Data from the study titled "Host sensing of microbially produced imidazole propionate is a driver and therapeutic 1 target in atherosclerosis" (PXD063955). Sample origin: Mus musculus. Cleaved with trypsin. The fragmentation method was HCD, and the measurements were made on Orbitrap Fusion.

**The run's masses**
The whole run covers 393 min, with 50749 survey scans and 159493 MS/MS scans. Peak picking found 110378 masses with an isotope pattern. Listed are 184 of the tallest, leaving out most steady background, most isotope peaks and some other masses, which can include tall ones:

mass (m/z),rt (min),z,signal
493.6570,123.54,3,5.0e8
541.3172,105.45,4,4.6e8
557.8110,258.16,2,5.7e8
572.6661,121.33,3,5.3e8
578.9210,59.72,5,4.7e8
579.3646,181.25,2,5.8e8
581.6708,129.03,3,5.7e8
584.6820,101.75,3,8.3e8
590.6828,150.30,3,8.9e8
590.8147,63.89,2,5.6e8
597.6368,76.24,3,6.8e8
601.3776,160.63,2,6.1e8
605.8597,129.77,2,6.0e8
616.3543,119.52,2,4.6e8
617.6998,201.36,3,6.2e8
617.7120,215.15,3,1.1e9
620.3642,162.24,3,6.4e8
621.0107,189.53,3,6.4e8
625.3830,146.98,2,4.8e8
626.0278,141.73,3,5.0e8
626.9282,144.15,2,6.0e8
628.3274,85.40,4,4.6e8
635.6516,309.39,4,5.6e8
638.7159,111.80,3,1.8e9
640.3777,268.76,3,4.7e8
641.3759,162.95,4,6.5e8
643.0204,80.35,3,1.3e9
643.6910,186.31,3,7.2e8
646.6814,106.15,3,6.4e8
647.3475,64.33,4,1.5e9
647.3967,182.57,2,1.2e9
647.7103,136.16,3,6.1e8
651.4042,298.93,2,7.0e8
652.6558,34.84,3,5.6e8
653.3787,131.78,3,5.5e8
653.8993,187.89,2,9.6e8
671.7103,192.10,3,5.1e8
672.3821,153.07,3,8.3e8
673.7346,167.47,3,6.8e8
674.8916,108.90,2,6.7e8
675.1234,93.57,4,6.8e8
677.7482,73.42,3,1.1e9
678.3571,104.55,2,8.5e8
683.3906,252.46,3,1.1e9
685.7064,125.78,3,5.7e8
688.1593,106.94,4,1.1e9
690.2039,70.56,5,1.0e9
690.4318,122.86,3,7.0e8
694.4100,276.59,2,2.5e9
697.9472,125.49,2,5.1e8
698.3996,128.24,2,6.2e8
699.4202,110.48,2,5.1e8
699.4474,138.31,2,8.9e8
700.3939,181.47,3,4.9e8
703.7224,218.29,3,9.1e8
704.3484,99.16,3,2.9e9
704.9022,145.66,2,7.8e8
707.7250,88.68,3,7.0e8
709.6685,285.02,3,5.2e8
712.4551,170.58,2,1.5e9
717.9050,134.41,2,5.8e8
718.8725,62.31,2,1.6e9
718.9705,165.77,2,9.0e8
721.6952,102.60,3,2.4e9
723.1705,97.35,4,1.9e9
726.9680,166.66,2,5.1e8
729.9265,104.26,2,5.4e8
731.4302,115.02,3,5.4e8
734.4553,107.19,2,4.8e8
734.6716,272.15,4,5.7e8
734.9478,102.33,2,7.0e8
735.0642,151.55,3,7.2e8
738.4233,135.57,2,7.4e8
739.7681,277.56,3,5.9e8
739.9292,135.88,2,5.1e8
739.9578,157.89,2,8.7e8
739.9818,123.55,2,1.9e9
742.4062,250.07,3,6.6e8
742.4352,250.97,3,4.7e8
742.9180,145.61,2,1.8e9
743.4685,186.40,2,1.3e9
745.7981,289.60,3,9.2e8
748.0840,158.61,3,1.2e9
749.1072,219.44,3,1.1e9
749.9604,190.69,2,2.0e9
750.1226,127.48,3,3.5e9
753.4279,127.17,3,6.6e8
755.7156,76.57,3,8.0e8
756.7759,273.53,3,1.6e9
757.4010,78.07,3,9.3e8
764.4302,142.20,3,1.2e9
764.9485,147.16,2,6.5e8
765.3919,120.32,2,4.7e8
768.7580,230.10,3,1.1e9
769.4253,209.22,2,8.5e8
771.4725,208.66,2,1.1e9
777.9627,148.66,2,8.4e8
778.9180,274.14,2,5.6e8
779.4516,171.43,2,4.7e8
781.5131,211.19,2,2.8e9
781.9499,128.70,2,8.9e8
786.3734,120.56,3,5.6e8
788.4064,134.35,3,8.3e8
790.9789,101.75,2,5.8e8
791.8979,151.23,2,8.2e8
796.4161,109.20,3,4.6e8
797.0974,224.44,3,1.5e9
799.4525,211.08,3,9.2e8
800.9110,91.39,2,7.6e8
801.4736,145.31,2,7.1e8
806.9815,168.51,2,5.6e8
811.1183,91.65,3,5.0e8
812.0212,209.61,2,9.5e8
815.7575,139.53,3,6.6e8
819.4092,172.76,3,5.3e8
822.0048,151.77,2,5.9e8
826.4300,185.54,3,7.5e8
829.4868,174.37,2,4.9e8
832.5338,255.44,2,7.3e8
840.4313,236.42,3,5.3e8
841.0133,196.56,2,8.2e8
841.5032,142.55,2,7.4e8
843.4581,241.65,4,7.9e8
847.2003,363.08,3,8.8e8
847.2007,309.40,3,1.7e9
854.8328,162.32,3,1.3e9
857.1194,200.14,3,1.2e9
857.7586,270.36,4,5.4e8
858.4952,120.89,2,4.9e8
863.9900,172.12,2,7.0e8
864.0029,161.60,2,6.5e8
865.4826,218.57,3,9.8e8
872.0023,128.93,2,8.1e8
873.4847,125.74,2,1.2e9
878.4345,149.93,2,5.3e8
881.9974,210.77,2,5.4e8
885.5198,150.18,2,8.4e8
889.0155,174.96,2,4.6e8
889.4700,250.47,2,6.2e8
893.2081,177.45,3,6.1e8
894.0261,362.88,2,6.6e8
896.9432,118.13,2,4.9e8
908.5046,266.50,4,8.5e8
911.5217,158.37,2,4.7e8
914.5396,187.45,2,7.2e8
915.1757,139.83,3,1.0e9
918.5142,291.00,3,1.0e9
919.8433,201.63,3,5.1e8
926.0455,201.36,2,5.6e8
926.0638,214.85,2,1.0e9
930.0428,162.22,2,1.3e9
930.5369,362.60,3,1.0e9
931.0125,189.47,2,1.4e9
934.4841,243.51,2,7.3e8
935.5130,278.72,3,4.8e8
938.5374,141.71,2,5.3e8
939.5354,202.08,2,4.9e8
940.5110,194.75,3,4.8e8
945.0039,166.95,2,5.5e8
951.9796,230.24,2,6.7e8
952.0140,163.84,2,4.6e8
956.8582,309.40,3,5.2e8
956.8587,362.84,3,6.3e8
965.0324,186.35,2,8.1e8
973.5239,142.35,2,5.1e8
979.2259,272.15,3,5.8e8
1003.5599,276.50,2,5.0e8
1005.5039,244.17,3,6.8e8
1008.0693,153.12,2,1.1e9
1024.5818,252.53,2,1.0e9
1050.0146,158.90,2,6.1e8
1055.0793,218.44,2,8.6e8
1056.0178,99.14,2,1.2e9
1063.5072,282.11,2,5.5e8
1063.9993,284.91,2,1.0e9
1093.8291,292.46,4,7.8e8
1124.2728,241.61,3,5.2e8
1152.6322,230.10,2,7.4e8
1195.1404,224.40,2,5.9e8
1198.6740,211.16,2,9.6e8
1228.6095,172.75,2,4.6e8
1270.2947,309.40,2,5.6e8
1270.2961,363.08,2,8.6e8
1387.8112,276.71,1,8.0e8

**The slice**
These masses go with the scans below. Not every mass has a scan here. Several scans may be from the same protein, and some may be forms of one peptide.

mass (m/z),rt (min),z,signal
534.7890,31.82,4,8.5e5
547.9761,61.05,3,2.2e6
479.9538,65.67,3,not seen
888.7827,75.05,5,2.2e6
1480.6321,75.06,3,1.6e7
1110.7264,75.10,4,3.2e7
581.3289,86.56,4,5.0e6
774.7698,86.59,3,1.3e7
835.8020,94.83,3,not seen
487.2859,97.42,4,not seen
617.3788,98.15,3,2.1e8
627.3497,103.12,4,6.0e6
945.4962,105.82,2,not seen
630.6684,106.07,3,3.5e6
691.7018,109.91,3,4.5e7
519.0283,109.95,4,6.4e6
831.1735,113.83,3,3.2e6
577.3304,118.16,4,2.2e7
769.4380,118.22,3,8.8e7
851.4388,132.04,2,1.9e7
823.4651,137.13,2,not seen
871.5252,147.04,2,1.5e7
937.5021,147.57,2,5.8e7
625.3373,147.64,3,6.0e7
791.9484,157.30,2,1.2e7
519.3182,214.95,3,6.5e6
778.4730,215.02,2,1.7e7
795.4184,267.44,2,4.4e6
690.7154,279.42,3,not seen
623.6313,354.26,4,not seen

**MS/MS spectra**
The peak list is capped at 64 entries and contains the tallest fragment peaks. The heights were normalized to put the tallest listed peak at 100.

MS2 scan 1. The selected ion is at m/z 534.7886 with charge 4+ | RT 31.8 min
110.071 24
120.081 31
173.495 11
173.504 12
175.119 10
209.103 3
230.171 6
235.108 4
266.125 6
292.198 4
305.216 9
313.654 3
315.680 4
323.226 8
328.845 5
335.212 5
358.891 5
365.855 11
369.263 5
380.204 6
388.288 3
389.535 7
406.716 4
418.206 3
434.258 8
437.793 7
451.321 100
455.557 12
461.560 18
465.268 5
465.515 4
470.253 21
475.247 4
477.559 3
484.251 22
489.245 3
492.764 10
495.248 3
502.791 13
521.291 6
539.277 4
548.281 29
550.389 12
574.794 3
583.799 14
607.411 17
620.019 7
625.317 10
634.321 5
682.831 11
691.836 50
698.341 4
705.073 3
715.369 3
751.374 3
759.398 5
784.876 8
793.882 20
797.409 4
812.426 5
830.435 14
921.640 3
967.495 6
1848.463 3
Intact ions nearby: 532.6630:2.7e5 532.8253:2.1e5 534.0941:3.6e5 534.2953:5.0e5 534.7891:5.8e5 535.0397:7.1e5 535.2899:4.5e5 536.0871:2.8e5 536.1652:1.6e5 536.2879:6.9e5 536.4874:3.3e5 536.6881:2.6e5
Candidate peptides: {"(+304.21)-ESHTAHQATDFGVK(+304.21)": "99%"}
From: Plasminogen activator inhibitor 1 (Serpine1, P22777)
Marked peaks: imm(H) (110.071) | imm(F) (120.081) | int(AH) (209.103) | int(HQ) (266.125) | tag ion (305.216) | b7^3 (365.855) | b4^2 (380.204) | b8^3 (389.535) | b5-H2O^2 (406.716) | b1 (434.258) | y1 (451.321) | b10^3 (461.560) | b6-H2O^2 (475.247) | b6^2 (484.251) | b2 (521.291) | b7-H2O^2 (539.277) | b7^2 (548.281) | y2 (550.389) | b8-H2O^2 (574.794) | b8^2 (583.799) | y3 (607.411) | b9-H2O^2 (625.317) | b9^2 (634.321) | b10-H2O^2 (682.831) | b10^2 (691.836) | b4 (759.398) | b12-H2O^2 (784.876) | b12^2 (793.882) | b5-H2O (812.426) | b5 (830.435) | b6 (967.495)

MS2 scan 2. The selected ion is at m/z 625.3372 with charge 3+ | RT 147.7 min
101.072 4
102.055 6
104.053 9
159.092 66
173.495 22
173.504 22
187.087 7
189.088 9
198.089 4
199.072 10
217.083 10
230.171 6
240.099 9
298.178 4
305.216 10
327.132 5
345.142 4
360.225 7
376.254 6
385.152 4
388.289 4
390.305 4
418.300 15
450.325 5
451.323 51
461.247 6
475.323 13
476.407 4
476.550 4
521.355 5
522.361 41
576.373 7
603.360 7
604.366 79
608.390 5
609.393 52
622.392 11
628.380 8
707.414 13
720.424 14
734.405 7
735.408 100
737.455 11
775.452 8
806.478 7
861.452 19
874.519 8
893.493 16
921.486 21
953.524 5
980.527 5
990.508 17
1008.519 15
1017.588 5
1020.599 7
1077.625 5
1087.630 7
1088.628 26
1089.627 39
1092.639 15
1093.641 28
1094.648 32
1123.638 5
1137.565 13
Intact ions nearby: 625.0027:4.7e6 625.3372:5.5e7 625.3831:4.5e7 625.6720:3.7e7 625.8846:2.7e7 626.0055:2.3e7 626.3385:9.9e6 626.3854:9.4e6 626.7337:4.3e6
Candidate peptides: {"(+304.21)-LGEMWSEQSAK(+304.21)": "99%"}
From: High mobility group protein B2 (Hmgb2, P30681)
Marked peaks: imm(Q) (101.072) | imm(E) (102.055) | imm(M) (104.053) | imm(W) (159.092) | int(SE-CO) (189.088) | int(SE-H2O) (199.072) | int(SE) (217.083) | tag ion (305.216) | int(SEQ-H2O) (327.132) | int(SEQ) (345.142) | y4-H2O^2 (360.225) | a1 (390.305) | b1 (418.300) | y1 (451.323) | b2 (475.323) | y2 (522.361) | a3 (576.373) | b3 (604.366) | y3 (609.393) | a4 (707.414) | y4-NH3 (720.424) | b4 (735.408) | y4 (737.455) | a5 (893.493) | b5 (921.486) | y6 (953.524) | a6 (980.527) | b6-H2O (990.508) | b6 (1008.519) | b7 (1137.565)

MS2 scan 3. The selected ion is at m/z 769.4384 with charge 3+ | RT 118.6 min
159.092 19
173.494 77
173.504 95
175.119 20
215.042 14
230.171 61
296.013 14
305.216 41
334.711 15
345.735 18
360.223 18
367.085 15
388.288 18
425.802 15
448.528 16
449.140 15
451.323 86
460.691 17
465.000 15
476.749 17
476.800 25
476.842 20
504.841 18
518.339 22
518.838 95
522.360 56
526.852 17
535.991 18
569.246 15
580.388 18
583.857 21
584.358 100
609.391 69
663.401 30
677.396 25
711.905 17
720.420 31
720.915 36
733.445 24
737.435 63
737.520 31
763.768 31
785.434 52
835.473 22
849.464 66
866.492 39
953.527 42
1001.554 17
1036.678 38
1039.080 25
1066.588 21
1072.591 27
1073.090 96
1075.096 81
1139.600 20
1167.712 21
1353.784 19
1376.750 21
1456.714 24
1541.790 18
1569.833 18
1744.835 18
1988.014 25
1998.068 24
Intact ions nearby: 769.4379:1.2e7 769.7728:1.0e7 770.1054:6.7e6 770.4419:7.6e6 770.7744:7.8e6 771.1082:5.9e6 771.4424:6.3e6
Against scan 2, this peptide measures about 432.30 Da heavier. Shared peaks include scan 2's y1, y2, y3 and y6. Shifted by that mass: scan 2's b3 to 1036.678 (b4 here), b4 to 1167.712 (b5 here), b5 to 1353.784 (b6 here).
Candidate peptides: {"(+304.21)-K(+304.21)LGEMWSEQSAK(+304.21)": "99%"}
From: High mobility group protein B2 (Hmgb2, P30681)
Marked peaks: imm(W) (159.092) | tag ion (305.216) | y4-H2O^2 (360.223) | b2^2 (425.802) | y1 (451.323) | b4^2 (518.838) | y2 (522.360) | b5^2 (584.358) | y3 (609.391) | b6^2 (677.396) | b7-H2O^2 (711.905) | y4-NH3 (720.420) | b7^2 (720.915) | b1 (737.520) | precursor-NH3^3 (763.768) | b8^2 (785.434) | b9^2 (849.464) | y5 (866.492) | y6 (953.527) | b4 (1036.678) | y7 (1139.600) | b5 (1167.712) | b6 (1353.784) | y10 (1456.714)

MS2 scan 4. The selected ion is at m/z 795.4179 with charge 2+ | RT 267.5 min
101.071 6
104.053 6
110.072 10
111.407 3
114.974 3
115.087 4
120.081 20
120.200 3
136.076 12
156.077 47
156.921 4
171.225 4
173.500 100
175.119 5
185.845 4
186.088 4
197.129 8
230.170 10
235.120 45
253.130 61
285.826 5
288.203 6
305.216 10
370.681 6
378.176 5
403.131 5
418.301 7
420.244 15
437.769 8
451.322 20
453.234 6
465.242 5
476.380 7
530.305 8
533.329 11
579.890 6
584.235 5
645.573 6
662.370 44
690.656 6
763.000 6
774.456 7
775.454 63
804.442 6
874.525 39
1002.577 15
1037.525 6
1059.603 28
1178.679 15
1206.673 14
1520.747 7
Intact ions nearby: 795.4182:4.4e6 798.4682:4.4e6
Candidate peptides: {"(+304.21)-DLELVQGFMPH": "99%"}
From: Plasminogen activator inhibitor 1 (Serpine1, P22777)
Marked peaks: imm(Q) (101.071) | imm(M) (104.053) | imm(H) (110.072) | imm(F) (120.081) | y1 (156.077) | int(QG) (186.088) | y2-H2O (235.120) | y2 (253.130) | tag ion (305.216) | b1 (420.244) | b2 (533.329) | b3 (662.370) | b4 (775.454) | b5 (874.525) | b6 (1002.577) | b7 (1059.603) | a8 (1178.679) | b8 (1206.673)

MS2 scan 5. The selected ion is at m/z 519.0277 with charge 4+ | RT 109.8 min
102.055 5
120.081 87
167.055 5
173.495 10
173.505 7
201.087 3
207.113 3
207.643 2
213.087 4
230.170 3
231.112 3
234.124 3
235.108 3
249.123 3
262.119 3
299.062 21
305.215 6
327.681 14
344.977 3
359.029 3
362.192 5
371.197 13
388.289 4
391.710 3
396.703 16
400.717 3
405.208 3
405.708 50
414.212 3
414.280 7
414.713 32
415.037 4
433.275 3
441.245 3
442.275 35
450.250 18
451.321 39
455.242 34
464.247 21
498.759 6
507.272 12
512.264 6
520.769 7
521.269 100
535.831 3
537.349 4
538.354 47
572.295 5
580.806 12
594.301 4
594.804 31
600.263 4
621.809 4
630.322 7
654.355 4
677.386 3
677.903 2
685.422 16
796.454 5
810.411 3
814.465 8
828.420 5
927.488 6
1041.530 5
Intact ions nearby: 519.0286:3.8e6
Candidate peptides: {"(+304.21)-HPDSSVNFAEFSK(+304.21)": "99%"}
From: High mobility group protein B2 (Hmgb2, P30681)
Marked peaks: imm(E) (102.055) | imm(F) (120.081) | int(AE) (201.087) | int(FS-CO) (207.113) | int(PD) (213.087) | int(NF-CO) (234.124) | int(FS) (235.108) | int(NF) (262.119) | tag ion (305.215) | b3^2 (327.681) | b4-H2O^2 (362.192) | b4^2 (371.197) | b5-H2O^2 (405.708) | a1 (414.280) | b5^2 (414.713) | b1 (442.275) | y1 (451.321) | b6-H2O^2 (455.242) | b6^2 (464.247) | b7-H2O^2 (512.264) | b7^2 (521.269) | y2 (538.354) | b8^2 (594.804) | int(PDSSVN) (600.263) | b9-NH3^2 (621.809) | b9^2 (630.322) | b3 (654.355) | y3 (685.422) | y4-H2O (796.454) | b5-H2O (810.411) | y4 (814.465) | b5 (828.420) | b6 (927.488) | b7 (1041.530)

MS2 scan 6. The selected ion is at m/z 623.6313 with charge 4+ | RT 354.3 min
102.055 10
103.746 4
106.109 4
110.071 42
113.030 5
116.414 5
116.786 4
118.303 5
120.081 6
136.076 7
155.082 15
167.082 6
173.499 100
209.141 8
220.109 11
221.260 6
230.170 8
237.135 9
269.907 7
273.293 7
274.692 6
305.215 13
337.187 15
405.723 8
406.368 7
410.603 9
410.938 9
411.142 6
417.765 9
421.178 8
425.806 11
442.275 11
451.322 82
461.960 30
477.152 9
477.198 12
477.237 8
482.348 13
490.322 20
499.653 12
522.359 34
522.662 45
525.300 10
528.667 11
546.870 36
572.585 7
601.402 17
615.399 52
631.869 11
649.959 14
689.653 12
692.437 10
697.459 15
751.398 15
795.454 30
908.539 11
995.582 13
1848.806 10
Candidate peptides: {"(+304.21)-IK(+304.21)IEHPGLSIGDTAK(+304.21)": "99%"}
From: High mobility group protein B2 (Hmgb2, P30681)
Marked peaks: imm(E) (102.055) | imm(H) (110.071) | int(PG) (155.082) | tag ion (305.215) | b5^3 (410.603) | b5^3+i (410.938) | b2^2 (425.806) | y1 (451.322) | b7^3 (461.960) | b3^2 (482.348) | b8^3 (499.653) | y2 (522.359) | b9^3 (528.667) | b4^2 (546.870) | b5^2 (615.399) | y10^2 (631.869) | b7^2 (692.437) | y5 (795.454) | y6 (908.539)

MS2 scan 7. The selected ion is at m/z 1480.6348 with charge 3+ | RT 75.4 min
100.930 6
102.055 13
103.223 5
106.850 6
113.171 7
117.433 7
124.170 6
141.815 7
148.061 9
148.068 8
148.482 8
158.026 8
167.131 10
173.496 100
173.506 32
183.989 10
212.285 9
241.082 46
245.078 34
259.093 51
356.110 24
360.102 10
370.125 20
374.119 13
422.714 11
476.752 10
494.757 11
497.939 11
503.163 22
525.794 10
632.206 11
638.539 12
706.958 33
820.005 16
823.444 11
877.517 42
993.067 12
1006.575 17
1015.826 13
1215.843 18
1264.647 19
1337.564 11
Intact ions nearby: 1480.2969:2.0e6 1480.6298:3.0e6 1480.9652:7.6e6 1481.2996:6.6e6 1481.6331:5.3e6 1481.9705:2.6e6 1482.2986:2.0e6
Candidate peptides: {"(+304.21)-K(+304.21)K(+304.21)NEPEDEEEEEEEEEEEDDEEEEEDEE": "60%"}
From: High mobility group protein B2 (Hmgb2, P30681), if the peptide is right
Marked peaks: imm(E) (102.055) | y1 (148.061) | y2-H2O (259.093) | int(EDD) (360.102) | y3-H2O (374.119) | y4-H2O (503.163) | y5-H2O (632.206) | b4^2 (706.958) | b6^2 (820.005) | b7^2 (877.517) | b13^2 (1264.647)

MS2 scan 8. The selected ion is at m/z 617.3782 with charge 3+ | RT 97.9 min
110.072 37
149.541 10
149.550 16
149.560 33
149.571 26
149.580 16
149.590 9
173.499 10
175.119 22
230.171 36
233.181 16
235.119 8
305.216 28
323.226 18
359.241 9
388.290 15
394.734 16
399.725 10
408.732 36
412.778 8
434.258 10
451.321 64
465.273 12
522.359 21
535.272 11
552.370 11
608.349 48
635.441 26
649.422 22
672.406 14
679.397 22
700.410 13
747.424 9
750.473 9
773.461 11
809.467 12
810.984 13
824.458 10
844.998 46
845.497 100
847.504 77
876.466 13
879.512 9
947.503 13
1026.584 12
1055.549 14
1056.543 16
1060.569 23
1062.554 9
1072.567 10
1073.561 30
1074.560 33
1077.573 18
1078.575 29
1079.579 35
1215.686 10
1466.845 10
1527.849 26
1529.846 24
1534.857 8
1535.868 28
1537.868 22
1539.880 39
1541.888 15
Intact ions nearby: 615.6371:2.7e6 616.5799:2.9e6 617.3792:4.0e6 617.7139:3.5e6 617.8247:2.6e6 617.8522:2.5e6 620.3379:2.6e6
Candidate peptides: {"(+304.21)-SK(+304.21)FEDLAK(+304.21)": "99%"}
From: High mobility group protein B2 (Hmgb2, P30681)
Marked peaks: tag ion (305.216) | b2^2 (412.778) | y1 (451.321) | y2 (522.359) | b5^2 (608.349) | y3 (635.441) | b7^2 (700.410) | y4 (750.473) | y5 (879.512) | y6 (1026.584) | b5 (1215.686)

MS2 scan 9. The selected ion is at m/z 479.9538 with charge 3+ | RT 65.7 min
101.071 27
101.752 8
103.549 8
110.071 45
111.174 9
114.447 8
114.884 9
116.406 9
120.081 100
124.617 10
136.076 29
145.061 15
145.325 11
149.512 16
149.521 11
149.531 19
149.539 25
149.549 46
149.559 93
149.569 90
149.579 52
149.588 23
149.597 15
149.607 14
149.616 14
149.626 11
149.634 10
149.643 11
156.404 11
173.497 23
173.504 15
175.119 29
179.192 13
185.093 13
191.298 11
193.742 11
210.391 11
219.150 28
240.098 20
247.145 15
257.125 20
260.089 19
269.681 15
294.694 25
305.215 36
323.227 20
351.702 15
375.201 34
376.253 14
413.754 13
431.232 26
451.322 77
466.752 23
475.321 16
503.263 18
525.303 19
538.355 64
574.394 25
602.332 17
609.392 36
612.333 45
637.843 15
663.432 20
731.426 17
Candidate peptides: {"VFQQVVQASK(+304.21)": "99%"}
From: Plasminogen activator inhibitor 1 (Serpine1, P22777)
Marked peaks: imm(Q) (101.071) | imm(F) (120.081) | a2 (219.150) | b2 (247.145) | y2^2 (269.681) | tag ion (305.215) | b3 (375.201) | y1 (451.322) | b4 (503.263) | y2 (538.355) | b5 (602.332) | y3 (609.392)

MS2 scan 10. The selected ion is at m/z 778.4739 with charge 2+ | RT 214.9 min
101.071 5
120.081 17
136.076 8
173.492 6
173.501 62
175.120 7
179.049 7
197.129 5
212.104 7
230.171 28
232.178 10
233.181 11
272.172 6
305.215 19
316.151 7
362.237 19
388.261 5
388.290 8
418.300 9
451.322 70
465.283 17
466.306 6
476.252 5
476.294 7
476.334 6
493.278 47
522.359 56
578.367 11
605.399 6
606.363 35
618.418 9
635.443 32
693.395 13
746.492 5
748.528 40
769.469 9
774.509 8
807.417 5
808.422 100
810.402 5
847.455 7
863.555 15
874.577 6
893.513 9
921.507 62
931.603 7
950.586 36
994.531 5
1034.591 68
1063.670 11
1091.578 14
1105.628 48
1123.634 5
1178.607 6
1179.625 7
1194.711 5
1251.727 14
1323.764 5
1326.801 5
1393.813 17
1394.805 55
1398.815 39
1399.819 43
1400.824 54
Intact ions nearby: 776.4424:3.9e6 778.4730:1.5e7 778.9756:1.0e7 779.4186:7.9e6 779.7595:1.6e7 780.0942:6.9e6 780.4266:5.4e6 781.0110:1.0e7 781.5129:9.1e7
Candidate peptides: {"(+304.21)-GMISDLLAK(+304.21)": "99%"}
From: a variant or close relative of Plasminogen activator inhibitor 1 (Serpine1, P22777)
Marked peaks: tag ion (305.215) | int(ISD) (316.151) | b1 (362.237) | y1 (451.322) | a2 (465.283) | b2 (493.278) | y2 (522.359) | a3 (578.367) | b3 (606.363) | y3-NH3 (618.418) | y3 (635.443) | b4 (693.395) | y4 (748.528) | precursor-H2O^2 (769.469) | b5 (808.422) | y5 (863.555) | a6 (893.513) | b6 (921.507) | y6 (950.586) | b7 (1034.591) | y7 (1063.670) | b8 (1105.628) | y8 (1194.711)

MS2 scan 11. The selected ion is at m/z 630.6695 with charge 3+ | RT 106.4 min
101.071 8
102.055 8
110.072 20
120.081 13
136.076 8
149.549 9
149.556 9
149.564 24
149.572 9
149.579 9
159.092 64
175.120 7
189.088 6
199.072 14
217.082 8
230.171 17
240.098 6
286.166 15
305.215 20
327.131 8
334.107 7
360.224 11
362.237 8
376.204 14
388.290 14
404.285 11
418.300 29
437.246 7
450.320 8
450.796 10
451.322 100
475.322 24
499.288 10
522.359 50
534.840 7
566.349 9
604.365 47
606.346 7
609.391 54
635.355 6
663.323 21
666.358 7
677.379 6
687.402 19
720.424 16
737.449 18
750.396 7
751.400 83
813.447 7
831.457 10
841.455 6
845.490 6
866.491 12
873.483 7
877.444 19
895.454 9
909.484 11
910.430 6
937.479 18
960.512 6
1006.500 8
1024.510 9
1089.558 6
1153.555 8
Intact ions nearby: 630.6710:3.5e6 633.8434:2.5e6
Compared with scan 2, this peptide measures about 16.00 Da heavier. Recurring here: that scan's b1, b2, b3, y1, y2, y3 and y4. Shifted by that mass: that scan's b4 to 751.400, b5 to 937.479, b6 to 1024.510, b7 to 1153.555.
Candidate peptides: {"(+304.21)-LGEM(+15.99)WSEQSAK(+304.21)": "99%"}
From: High mobility group protein B2 (Hmgb2, P30681)
Marked peaks: imm(Q) (101.071) | imm(E) (102.055) | imm(W) (159.092) | int(SE-CO) (189.088) | int(SE-H2O) (199.072) | int(SE) (217.082) | tag ion (305.215) | int(GEM(+15.99)) (334.107) | y4-H2O^2 (360.224) | b1 (418.300) | y1 (451.322) | b2 (475.322) | y2 (522.359) | b3 (604.365) | y3 (609.391) | b4-CH4SO (687.402) | y4-NH3 (720.424) | y4 (737.449) | b4 (751.400) | y5 (866.491) | b5-CH4SO (873.483) | a5 (909.484) | b5 (937.479) | b6-CH4SO (960.512) | b6-H2O (1006.500) | b6 (1024.510) | b7-CH4SO (1089.558) | b7 (1153.555)

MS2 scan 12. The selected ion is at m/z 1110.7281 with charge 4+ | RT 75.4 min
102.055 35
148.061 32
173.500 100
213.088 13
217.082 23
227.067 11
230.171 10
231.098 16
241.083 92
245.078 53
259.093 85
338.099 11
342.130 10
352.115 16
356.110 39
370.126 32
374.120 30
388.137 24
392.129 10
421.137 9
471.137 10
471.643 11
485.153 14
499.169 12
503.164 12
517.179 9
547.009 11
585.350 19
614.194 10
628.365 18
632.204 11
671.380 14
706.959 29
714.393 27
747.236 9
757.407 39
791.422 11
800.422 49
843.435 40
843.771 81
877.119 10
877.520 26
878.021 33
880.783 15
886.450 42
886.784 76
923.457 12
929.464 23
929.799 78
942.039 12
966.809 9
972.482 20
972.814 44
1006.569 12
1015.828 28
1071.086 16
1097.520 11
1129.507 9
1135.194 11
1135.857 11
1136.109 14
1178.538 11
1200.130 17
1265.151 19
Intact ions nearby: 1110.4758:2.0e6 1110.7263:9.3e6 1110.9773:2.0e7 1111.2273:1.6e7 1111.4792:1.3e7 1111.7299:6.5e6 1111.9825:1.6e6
Candidate peptides: {"(+304.21)-K(+304.21)K(+304.21)NEPEDEEEEEEEEEEEDDEEEEEDEE": "99%"}
From: High mobility group protein B2 (Hmgb2, P30681)
Marked peaks: imm(E) (102.055) | y1 (148.061) | y2-H2O (259.093) | int(PED) (342.130) | int(EEE-H2O) (370.126) | y3-H2O (374.120) | int(EEE) (388.137) | y3 (392.129) | b4^3 (471.643) | y4-H2O (503.164) | int(EEEE) (517.179) | b6^3 (547.009) | b7^3 (585.350) | b8^3 (628.365) | y5-H2O (632.204) | b9^3 (671.380) | b4^2 (706.959) | b10^3 (714.393) | b11^3 (757.407) | b12^3 (800.422) | b13^3 (843.435) | b13^3+i (843.771) | b7^2 (877.520) | b7^2+i (878.021) | b14^3 (886.450) | b14^3+i (886.784) | b15^3 (929.464) | b8^2 (942.039) | b16^3 (972.482) | b16^3+i (972.814) | b9^2 (1006.569) | b10^2 (1071.086) | b20^3 (1135.194) | b12^2 (1200.130)

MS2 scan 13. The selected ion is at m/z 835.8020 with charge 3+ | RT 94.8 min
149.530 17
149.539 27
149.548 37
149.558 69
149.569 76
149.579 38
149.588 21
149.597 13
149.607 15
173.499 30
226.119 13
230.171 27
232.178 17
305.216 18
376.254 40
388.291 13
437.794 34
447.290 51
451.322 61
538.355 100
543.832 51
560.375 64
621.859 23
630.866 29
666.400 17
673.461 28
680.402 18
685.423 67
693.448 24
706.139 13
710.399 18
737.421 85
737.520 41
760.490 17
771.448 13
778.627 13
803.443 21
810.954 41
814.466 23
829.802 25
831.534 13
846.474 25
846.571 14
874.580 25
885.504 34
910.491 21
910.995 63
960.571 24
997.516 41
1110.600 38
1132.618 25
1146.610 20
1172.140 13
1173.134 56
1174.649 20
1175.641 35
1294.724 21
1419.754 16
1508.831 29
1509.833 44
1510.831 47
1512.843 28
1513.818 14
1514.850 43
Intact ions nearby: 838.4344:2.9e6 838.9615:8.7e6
Relative to scan 5, this peptide measures about 432.30 Da heavier. Recurring here: that scan's y1, y2, y3 and y4. Moved by the same mass, divided by the ion's charge: that scan's b1 to 874.580 (b2 here), b3^2 to 543.832 (b4^2 here), b5^2 to 630.866 (b6^2 here), b6^2 to 680.402 (b7^2 here), b7^2 to 737.421 (b8^2 here).
Candidate peptides: {"(+304.21)-K(+304.21)HPDSSVNFAEFSK(+304.21)": "99%"}
From: High mobility group protein B2 (Hmgb2, P30681)
Marked peaks: tag ion (305.216) | b2^2 (437.794) | y1 (451.322) | y2 (538.355) | b4^2 (543.832) | b6-H2O^2 (621.859) | b6^2 (630.866) | b7^2 (680.402) | y3 (685.423) | b8^2 (737.421) | b1 (737.520) | b9^2 (810.954) | y4 (814.466) | precursor-H2O^3 (829.802) | b10^2 (846.474) | b2 (874.580) | y5 (885.504) | b11^2 (910.995) | y7 (1146.610) | y10 (1419.754)
Probably co-isolated: (+304.21)-AAIISAEGDSK(+304.21), charge 2, m/z 835.48; its peaks: b2 (447.290) | b3 (560.375) | b4 (673.461) | y4 (710.399) | b5 (760.490) | b6 (831.534) | b7 (960.571) | y7 (997.516) | y8 (1110.600) | b9 (1132.618) | y10 (1294.724)

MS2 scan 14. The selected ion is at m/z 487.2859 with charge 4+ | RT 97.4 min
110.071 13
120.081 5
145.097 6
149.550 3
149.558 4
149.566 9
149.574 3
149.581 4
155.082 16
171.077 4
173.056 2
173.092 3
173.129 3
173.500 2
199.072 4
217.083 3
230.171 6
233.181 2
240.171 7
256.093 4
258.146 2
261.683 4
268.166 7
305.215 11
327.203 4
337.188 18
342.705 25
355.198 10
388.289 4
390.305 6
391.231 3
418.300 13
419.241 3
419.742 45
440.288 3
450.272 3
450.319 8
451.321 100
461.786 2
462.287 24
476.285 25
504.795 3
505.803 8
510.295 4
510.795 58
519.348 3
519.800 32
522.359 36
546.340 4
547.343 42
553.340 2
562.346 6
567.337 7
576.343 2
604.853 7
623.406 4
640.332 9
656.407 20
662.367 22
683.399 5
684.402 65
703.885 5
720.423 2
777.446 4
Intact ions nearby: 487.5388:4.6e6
Compared with scan 6, this peptide measures about 545.38 Da lighter. Shared peaks include that scan's y1 and y2. Moved by the same mass, divided by the ion's charge: scan 6's b5^2 to 342.705 (b3^2 here), b7^2 to 419.742 (b5^2 here).
Candidate peptides: {"(+304.21)-IEHPGLSIGDTAK(+304.21)": "99%"}
From: High mobility group protein B2 (Hmgb2, P30681)
Marked peaks: imm(H) (110.071) | int(TA-CO) (145.097) | int(PG) (155.082) | int(GD) (173.056) | int(TA) (173.092) | int(DT-H2O) (199.072) | int(DT) (217.083) | int(GLS) (258.146) | y2^2 (261.683) | int(PGL) (268.166) | tag ion (305.215) | b3^2 (342.705) | int(PGLS) (355.198) | a1 (390.305) | b4^2 (391.231) | b1 (418.300) | b5^2 (419.742) | y1 (451.321) | b6^2 (476.285) | b7-H2O^2 (510.795) | a2 (519.348) | b7^2 (519.800) | y2 (522.359) | b2 (547.343) | b8-H2O^2 (567.337) | b8^2 (576.343) | b9^2 (604.853) | y3 (623.406) | a3 (656.407) | b10^2 (662.367) | b3 (684.402) | b11-H2O^2 (703.885) | y4-H2O (720.423) | y5-H2O (777.446)

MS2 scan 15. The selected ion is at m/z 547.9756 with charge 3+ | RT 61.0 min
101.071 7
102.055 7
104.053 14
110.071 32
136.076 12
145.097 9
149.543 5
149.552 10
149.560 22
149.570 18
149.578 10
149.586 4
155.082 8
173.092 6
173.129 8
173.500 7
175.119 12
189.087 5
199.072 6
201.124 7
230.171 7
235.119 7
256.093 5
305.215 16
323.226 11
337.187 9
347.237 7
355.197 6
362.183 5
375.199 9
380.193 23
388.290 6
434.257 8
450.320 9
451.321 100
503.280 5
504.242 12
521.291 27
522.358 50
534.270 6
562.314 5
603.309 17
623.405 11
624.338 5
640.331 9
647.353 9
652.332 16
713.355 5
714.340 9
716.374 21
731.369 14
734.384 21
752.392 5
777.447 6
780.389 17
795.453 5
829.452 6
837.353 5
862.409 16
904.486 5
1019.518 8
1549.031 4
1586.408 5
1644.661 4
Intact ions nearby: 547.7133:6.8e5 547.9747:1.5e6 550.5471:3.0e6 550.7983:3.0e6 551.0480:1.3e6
Against scan 14, this peptide measures about 304.21 Da lighter. Shared peaks include that scan's y1, y2 and y3. Moved by the same mass: scan 14's b3 to 380.193.
Candidate peptides: {"IEHPGLSIGDTAK(+304.21)": "99%"}
From: High mobility group protein B2 (Hmgb2, P30681)
Marked peaks: imm(E) (102.055) | imm(H) (110.071) | int(TA-CO) (145.097) | int(PG) (155.082) | int(TA) (173.092) | int(LS-CO) (173.129) | int(LS) (201.124) | int(HP) (235.119) | tag ion (305.215) | int(PGLS) (355.197) | b3-H2O (362.183) | b3 (380.193) | y1 (451.321) | y2 (522.358) | b5 (534.270) | y3 (623.405) | b6 (647.353) | b7-H2O (716.374) | b7 (734.384) | y5-H2O (777.447) | y5 (795.453) | b8-H2O (829.452) | b9 (904.486) | b10 (1019.518)

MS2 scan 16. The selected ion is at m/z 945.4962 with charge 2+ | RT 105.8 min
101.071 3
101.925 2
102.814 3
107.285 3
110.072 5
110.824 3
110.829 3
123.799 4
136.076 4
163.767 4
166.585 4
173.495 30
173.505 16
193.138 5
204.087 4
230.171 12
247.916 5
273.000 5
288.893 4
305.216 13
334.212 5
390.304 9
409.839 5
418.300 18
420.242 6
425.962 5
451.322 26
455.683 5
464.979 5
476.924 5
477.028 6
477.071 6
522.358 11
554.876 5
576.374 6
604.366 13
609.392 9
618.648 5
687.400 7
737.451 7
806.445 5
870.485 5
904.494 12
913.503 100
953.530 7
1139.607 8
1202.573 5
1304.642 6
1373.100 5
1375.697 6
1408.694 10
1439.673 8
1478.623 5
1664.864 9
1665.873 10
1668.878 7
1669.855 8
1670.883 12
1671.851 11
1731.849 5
The same neutral mass as scan 11, at another charge. Recurring here: scan 11's b1, b3, y1, y2, y3 and y4.
Candidate peptides: {"(+304.21)-LGEM(+15.99)WSEQSAK(+304.21)": "99%"}
From: High mobility group protein B2 (Hmgb2, P30681)
Marked peaks: imm(Q) (101.071) | tag ion (305.216) | a1 (390.304) | b1 (418.300) | y1 (451.322) | y2 (522.358) | a3 (576.374) | b3 (604.366) | y3 (609.392) | b4-CH4SO (687.400) | y4 (737.451) | precursor-CH4SO^2 (913.503) | y6 (953.530) | y7 (1139.607) | b9-CH4SO (1304.642) | b10 (1439.673)

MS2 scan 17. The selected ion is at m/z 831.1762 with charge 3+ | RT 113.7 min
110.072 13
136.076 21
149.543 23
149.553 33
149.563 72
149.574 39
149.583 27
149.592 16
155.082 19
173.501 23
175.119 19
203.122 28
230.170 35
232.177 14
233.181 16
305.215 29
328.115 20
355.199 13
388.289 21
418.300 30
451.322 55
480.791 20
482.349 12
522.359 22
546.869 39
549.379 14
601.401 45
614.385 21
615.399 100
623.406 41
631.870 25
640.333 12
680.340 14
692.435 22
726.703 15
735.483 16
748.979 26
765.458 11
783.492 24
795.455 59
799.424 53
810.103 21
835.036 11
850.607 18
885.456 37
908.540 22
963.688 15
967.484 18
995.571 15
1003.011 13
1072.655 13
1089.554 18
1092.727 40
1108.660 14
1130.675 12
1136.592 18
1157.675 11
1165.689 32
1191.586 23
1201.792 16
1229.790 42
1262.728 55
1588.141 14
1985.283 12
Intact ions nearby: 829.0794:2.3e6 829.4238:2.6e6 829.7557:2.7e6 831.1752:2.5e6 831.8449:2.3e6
The same neutral mass as scan 6, at another charge, but 241 min earlier. The peaks in common include that scan's b4^2, b5^2, b7^2, y1, y2, y5, y6 and y10^2.
Candidate peptides: {"(+304.21)-IK(+304.21)IEHPGLSIGDTAK(+304.21)": "99%"}
From: High mobility group protein B2 (Hmgb2, P30681)
Marked peaks: imm(H) (110.072) | int(PG) (155.082) | tag ion (305.215) | int(PGLS) (355.199) | b1 (418.300) | y1 (451.322) | b3^2 (482.349) | y2 (522.359) | b4^2 (546.869) | b5^2 (615.399) | y3 (623.406) | y10^2 (631.870) | b7^2 (692.435) | b8^2 (748.979) | b9-H2O^2 (783.492) | y5 (795.455) | b2 (850.607) | y6 (908.540) | b3 (963.688) | y7 (995.571) | b4 (1092.727) | y8 (1108.660) | y9 (1165.689) | a5 (1201.792) | b5 (1229.790) | y10 (1262.728)

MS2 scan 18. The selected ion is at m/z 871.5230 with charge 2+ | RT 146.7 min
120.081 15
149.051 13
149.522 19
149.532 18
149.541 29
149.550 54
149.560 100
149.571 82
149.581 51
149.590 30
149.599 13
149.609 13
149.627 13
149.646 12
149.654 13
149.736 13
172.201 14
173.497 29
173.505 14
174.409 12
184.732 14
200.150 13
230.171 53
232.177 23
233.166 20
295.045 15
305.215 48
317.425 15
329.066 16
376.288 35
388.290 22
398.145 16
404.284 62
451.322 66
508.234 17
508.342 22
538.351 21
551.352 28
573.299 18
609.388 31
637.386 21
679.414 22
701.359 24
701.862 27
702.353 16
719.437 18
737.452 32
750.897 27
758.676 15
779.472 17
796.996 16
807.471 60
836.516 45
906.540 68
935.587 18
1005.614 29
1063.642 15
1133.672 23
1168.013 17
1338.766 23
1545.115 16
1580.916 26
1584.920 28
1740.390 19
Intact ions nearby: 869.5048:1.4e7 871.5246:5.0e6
Against scan 9, this peptide measures about 304.19 Da heavier. Shared peaks include scan 9's y1, y2 and y3. Moved by the same mass: scan 9's b4 to 807.471, b5 to 906.540.
Candidate peptides: {"(+304.21)-VFQQVVQASK(+304.21)": "99%"}
From: Plasminogen activator inhibitor 1 (Serpine1, P22777)
Marked peaks: imm(F) (120.081) | tag ion (305.215) | a1 (376.288) | b1 (404.284) | y1 (451.322) | y2 (538.351) | b2 (551.352) | y3 (609.388) | b3 (679.414) | y4-H2O (719.437) | y4 (737.452) | a4 (779.472) | b4 (807.471) | y5 (836.516) | b5 (906.540) | y6 (935.587) | b6 (1005.614) | y7 (1063.642) | b7 (1133.672) | y9 (1338.766)

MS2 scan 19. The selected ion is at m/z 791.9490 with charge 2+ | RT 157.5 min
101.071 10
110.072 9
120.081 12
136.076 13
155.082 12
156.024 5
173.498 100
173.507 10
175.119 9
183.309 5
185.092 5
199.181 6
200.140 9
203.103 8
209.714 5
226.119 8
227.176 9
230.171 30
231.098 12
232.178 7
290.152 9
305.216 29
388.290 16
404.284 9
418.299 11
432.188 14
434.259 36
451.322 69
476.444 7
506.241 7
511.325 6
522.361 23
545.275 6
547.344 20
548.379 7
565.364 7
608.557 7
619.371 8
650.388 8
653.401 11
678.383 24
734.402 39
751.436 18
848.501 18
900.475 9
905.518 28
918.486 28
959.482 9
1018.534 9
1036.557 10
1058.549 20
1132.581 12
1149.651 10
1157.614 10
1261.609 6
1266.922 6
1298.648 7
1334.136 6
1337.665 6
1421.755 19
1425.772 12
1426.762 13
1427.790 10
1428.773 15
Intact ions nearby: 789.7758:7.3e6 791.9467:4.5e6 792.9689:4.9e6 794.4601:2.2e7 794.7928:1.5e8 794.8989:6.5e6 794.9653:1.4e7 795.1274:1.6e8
Candidate peptides: {"(+304.21)-ELMGPWNK(+304.21)": "99%"}
From: Plasminogen activator inhibitor 1 (Serpine1, P22777)
Marked peaks: tag ion (305.216) | b1 (434.259) | y1 (451.322) | b2 (547.344) | y2 (565.364) | a3 (650.388) | b3 (678.383) | y3 (751.436) | y4 (848.501) | y5 (905.518) | b6 (1018.534) | y6 (1036.557) | b7 (1132.581) | y7 (1149.651)

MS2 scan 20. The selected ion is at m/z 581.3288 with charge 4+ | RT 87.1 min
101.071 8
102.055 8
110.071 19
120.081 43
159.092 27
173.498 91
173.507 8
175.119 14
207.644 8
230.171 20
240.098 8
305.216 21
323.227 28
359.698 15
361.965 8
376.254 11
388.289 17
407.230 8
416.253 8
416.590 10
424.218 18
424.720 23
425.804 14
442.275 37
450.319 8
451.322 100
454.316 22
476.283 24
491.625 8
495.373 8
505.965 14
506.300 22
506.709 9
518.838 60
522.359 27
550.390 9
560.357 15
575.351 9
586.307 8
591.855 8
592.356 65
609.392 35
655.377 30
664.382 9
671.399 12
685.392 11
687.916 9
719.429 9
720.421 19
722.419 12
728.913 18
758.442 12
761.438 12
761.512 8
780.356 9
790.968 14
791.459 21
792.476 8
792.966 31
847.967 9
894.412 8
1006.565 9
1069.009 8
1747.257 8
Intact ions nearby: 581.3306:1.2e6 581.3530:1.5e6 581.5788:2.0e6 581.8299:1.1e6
Relative to scan 3, this peptide measures about 15.99 Da heavier. The peaks in common include that scan's b2^2, b4^2, y1, y2 and y3. Shifted by that mass, divided by the ion's charge: that scan's b5^2 to 592.356, b6^2 to 685.392, b7^2 to 728.913.
Candidate peptides: {"(+304.21)-K(+304.21)LGEM(+15.99)WSEQSAK(+304.21)": "99%"}
From: High mobility group protein B2 (Hmgb2, P30681)
Marked peaks: imm(Q) (101.071) | imm(E) (102.055) | imm(W) (159.092) | tag ion (305.216) | b2^2 (425.804) | y1 (451.322) | b3^2 (454.316) | b4^2 (518.838) | y2 (522.359) | b5^2 (592.356) | y3 (609.392) | b6^2 (685.392) | y4-NH3 (720.421) | b7^2 (728.913)

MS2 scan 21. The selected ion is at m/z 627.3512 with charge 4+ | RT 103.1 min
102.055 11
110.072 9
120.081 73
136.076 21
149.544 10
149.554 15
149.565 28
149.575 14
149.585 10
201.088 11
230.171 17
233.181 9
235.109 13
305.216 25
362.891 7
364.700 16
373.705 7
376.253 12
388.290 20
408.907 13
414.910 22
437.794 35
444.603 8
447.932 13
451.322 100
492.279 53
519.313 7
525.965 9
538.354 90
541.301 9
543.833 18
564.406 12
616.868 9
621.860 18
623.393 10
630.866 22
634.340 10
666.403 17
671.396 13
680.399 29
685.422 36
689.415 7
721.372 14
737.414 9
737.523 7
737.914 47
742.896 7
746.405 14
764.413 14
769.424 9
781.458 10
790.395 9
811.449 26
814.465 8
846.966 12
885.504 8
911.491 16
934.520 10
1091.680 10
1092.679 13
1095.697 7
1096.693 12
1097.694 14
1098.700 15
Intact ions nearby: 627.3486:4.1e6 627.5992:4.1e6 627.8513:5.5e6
Relative to scan 13, the neutral mass is about 0.99 Da heavier. Recurring here: scan 13's b4^2, b6^2, b7^2, y1, y2, y3, y4 and y5. Shifted by that mass, divided by the ion's charge: that scan's b8^2 to 737.914, b9^2 to 811.449, b10^2 to 846.966, b11^2 to 911.491.
Candidate peptides: {"(+304.21)-K(+304.21)HPDSSVN(+0.98)FAEFSK(+304.21)": "99%"}
From: High mobility group protein B2 (Hmgb2, P30681)
Marked peaks: imm(E) (102.055) | imm(H) (110.072) | imm(F) (120.081) | int(AE) (201.088) | int(FS) (235.109) | tag ion (305.216) | b4^3 (362.891) | b2^2 (437.794) | y1 (451.322) | b8^3 (492.279) | y2 (538.354) | b9^3 (541.301) | b4^2 (543.833) | b6-H2O^2 (621.860) | b6^2 (630.866) | b7-H2O^2 (671.396) | b7^2 (680.399) | y3 (685.422) | b1 (737.523) | b8^2 (737.914) | b9^2 (811.449) | y4 (814.465) | b10^2 (846.966) | y5 (885.504) | b11^2 (911.491)

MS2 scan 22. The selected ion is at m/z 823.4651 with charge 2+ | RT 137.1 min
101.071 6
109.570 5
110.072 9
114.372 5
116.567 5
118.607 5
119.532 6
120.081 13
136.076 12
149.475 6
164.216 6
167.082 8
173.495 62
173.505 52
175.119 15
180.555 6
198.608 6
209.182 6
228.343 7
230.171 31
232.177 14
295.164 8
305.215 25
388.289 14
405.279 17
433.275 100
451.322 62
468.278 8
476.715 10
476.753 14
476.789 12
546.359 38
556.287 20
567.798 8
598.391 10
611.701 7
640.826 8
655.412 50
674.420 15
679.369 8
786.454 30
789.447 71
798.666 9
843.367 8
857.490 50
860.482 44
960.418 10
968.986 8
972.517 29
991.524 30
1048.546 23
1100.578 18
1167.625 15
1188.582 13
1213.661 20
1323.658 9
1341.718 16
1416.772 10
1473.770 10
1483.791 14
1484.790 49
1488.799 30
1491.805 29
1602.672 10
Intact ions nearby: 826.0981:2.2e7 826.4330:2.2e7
Candidate peptides: {"(+304.21)-QIQDAMGFK(+304.21)": "99%"}
From: Plasminogen activator inhibitor 1 (Serpine1, P22777)
Marked peaks: imm(Q) (101.071) | imm(F) (120.081) | tag ion (305.215) | a1 (405.279) | b1 (433.275) | y1 (451.322) | b2 (546.359) | y2 (598.391) | y3 (655.412) | b3 (674.420) | y4 (786.454) | b4 (789.447) | y5 (857.490) | b5 (860.482) | y6 (972.517) | b6 (991.524) | b7 (1048.546) | y7 (1100.578) | y8 (1213.661)

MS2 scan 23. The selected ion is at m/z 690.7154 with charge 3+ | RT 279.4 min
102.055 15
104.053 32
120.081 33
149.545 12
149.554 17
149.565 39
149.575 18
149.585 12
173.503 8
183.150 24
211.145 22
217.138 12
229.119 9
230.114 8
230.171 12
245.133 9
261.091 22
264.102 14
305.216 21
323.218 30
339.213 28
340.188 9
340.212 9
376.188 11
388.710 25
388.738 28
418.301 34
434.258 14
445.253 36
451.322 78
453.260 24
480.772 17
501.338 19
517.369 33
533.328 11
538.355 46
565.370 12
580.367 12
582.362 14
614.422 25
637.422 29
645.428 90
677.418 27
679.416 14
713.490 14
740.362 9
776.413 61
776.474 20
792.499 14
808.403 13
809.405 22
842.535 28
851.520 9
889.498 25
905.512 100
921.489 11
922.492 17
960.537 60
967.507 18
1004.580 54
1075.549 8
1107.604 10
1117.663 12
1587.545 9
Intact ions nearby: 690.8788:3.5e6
Candidate peptides: {"(+304.21)-RAIEDADWIMNK(+304.21)": "90%"}
From: LYR motif-containing protein 9 (Lyrm9, Q3UN90)
Marked peaks: imm(E) (102.055) | imm(M) (104.053) | b3^2 (323.218) | y3-NH3^2 (340.188) | b5^2 (445.253) | y1 (451.322) | b6^2 (480.772) | y2 (565.370) | b3 (645.428) | b5 (889.498) | b6 (960.537) | b7 (1075.549)

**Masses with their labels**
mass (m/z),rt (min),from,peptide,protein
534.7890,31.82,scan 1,(+304.21)-ESHTAHQATDFGVK(+304.21),Serpine1
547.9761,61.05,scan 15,IEHPGLSIGDTAK(+304.21),Hmgb2
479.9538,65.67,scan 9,VFQQVVQASK(+304.21),Serpine1
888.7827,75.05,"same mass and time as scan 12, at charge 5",(+304.21)-K(+304.21)K(+304.21)NEPEDEEEEEEEEEEEDDEEEEEDEE,Hmgb2
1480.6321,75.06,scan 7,(+304.21)-K(+304.21)K(+304.21)NEPEDEEEEEEEEEEEDDEEEEEDEE (uncertain),"Hmgb2, if the peptide is right"
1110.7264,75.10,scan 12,(+304.21)-K(+304.21)K(+304.21)NEPEDEEEEEEEEEEEDDEEEEEDEE,Hmgb2
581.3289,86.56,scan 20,(+304.21)-K(+304.21)LGEM(+15.99)WSEQSAK(+304.21),Hmgb2
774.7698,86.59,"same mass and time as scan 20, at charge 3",(+304.21)-K(+304.21)LGEM(+15.99)WSEQSAK(+304.21),Hmgb2
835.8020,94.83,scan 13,(+304.21)-K(+304.21)HPDSSVNFAEFSK(+304.21),Hmgb2
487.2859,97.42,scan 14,(+304.21)-IEHPGLSIGDTAK(+304.21),Hmgb2
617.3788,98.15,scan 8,(+304.21)-SK(+304.21)FEDLAK(+304.21),Hmgb2
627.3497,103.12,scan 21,(+304.21)-K(+304.21)HPDSSVN(+0.98)FAEFSK(+304.21),Hmgb2
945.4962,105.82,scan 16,(+304.21)-LGEM(+15.99)WSEQSAK(+304.21),Hmgb2
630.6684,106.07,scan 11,(+304.21)-LGEM(+15.99)WSEQSAK(+304.21),Hmgb2
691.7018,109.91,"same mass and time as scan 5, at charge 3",(+304.21)-HPDSSVNFAEFSK(+304.21),Hmgb2
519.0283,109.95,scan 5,(+304.21)-HPDSSVNFAEFSK(+304.21),Hmgb2
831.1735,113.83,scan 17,(+304.21)-IK(+304.21)IEHPGLSIGDTAK(+304.21),Hmgb2
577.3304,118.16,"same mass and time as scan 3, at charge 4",(+304.21)-K(+304.21)LGEMWSEQSAK(+304.21),Hmgb2
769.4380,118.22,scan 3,(+304.21)-K(+304.21)LGEMWSEQSAK(+304.21),Hmgb2
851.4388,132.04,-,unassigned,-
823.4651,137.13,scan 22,(+304.21)-QIQDAMGFK(+304.21),Serpine1
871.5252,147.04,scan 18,(+304.21)-VFQQVVQASK(+304.21),Serpine1
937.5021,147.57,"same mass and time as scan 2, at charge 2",(+304.21)-LGEMWSEQSAK(+304.21),Hmgb2
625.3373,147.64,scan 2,(+304.21)-LGEMWSEQSAK(+304.21),Hmgb2
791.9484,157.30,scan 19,(+304.21)-ELMGPWNK(+304.21),Serpine1
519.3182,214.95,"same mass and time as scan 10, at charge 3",(+304.21)-GMISDLLAK(+304.21),a variant or close relative of Serpine1
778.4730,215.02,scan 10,(+304.21)-GMISDLLAK(+304.21),a variant or close relative of Serpine1
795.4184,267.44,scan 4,(+304.21)-DLELVQGFMPH,Serpine1
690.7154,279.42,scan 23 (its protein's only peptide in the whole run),(+304.21)-RAIEDADWIMNK(+304.21),Lyrm9 (rests on one peptide)
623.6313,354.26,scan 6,(+304.21)-IK(+304.21)IEHPGLSIGDTAK(+304.21),Hmgb2

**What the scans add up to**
- Scans 1, 4, 9, 10, 18, 19 and 22: 6 peptides of Plasminogen activator inhibitor 1 (Serpine1, P22777) or of its close relatives.
- Scans 2, 3, 5, 6, 8, 11, 12, 13, 14, 15, 16, 17, 20 and 21: 8 peptides of High mobility group protein B2 (Hmgb2, P30681). These scans cover residues 30-43, 58-65, 113-139 and 183-210 of its 210 residues. Scan 7 may belong here too.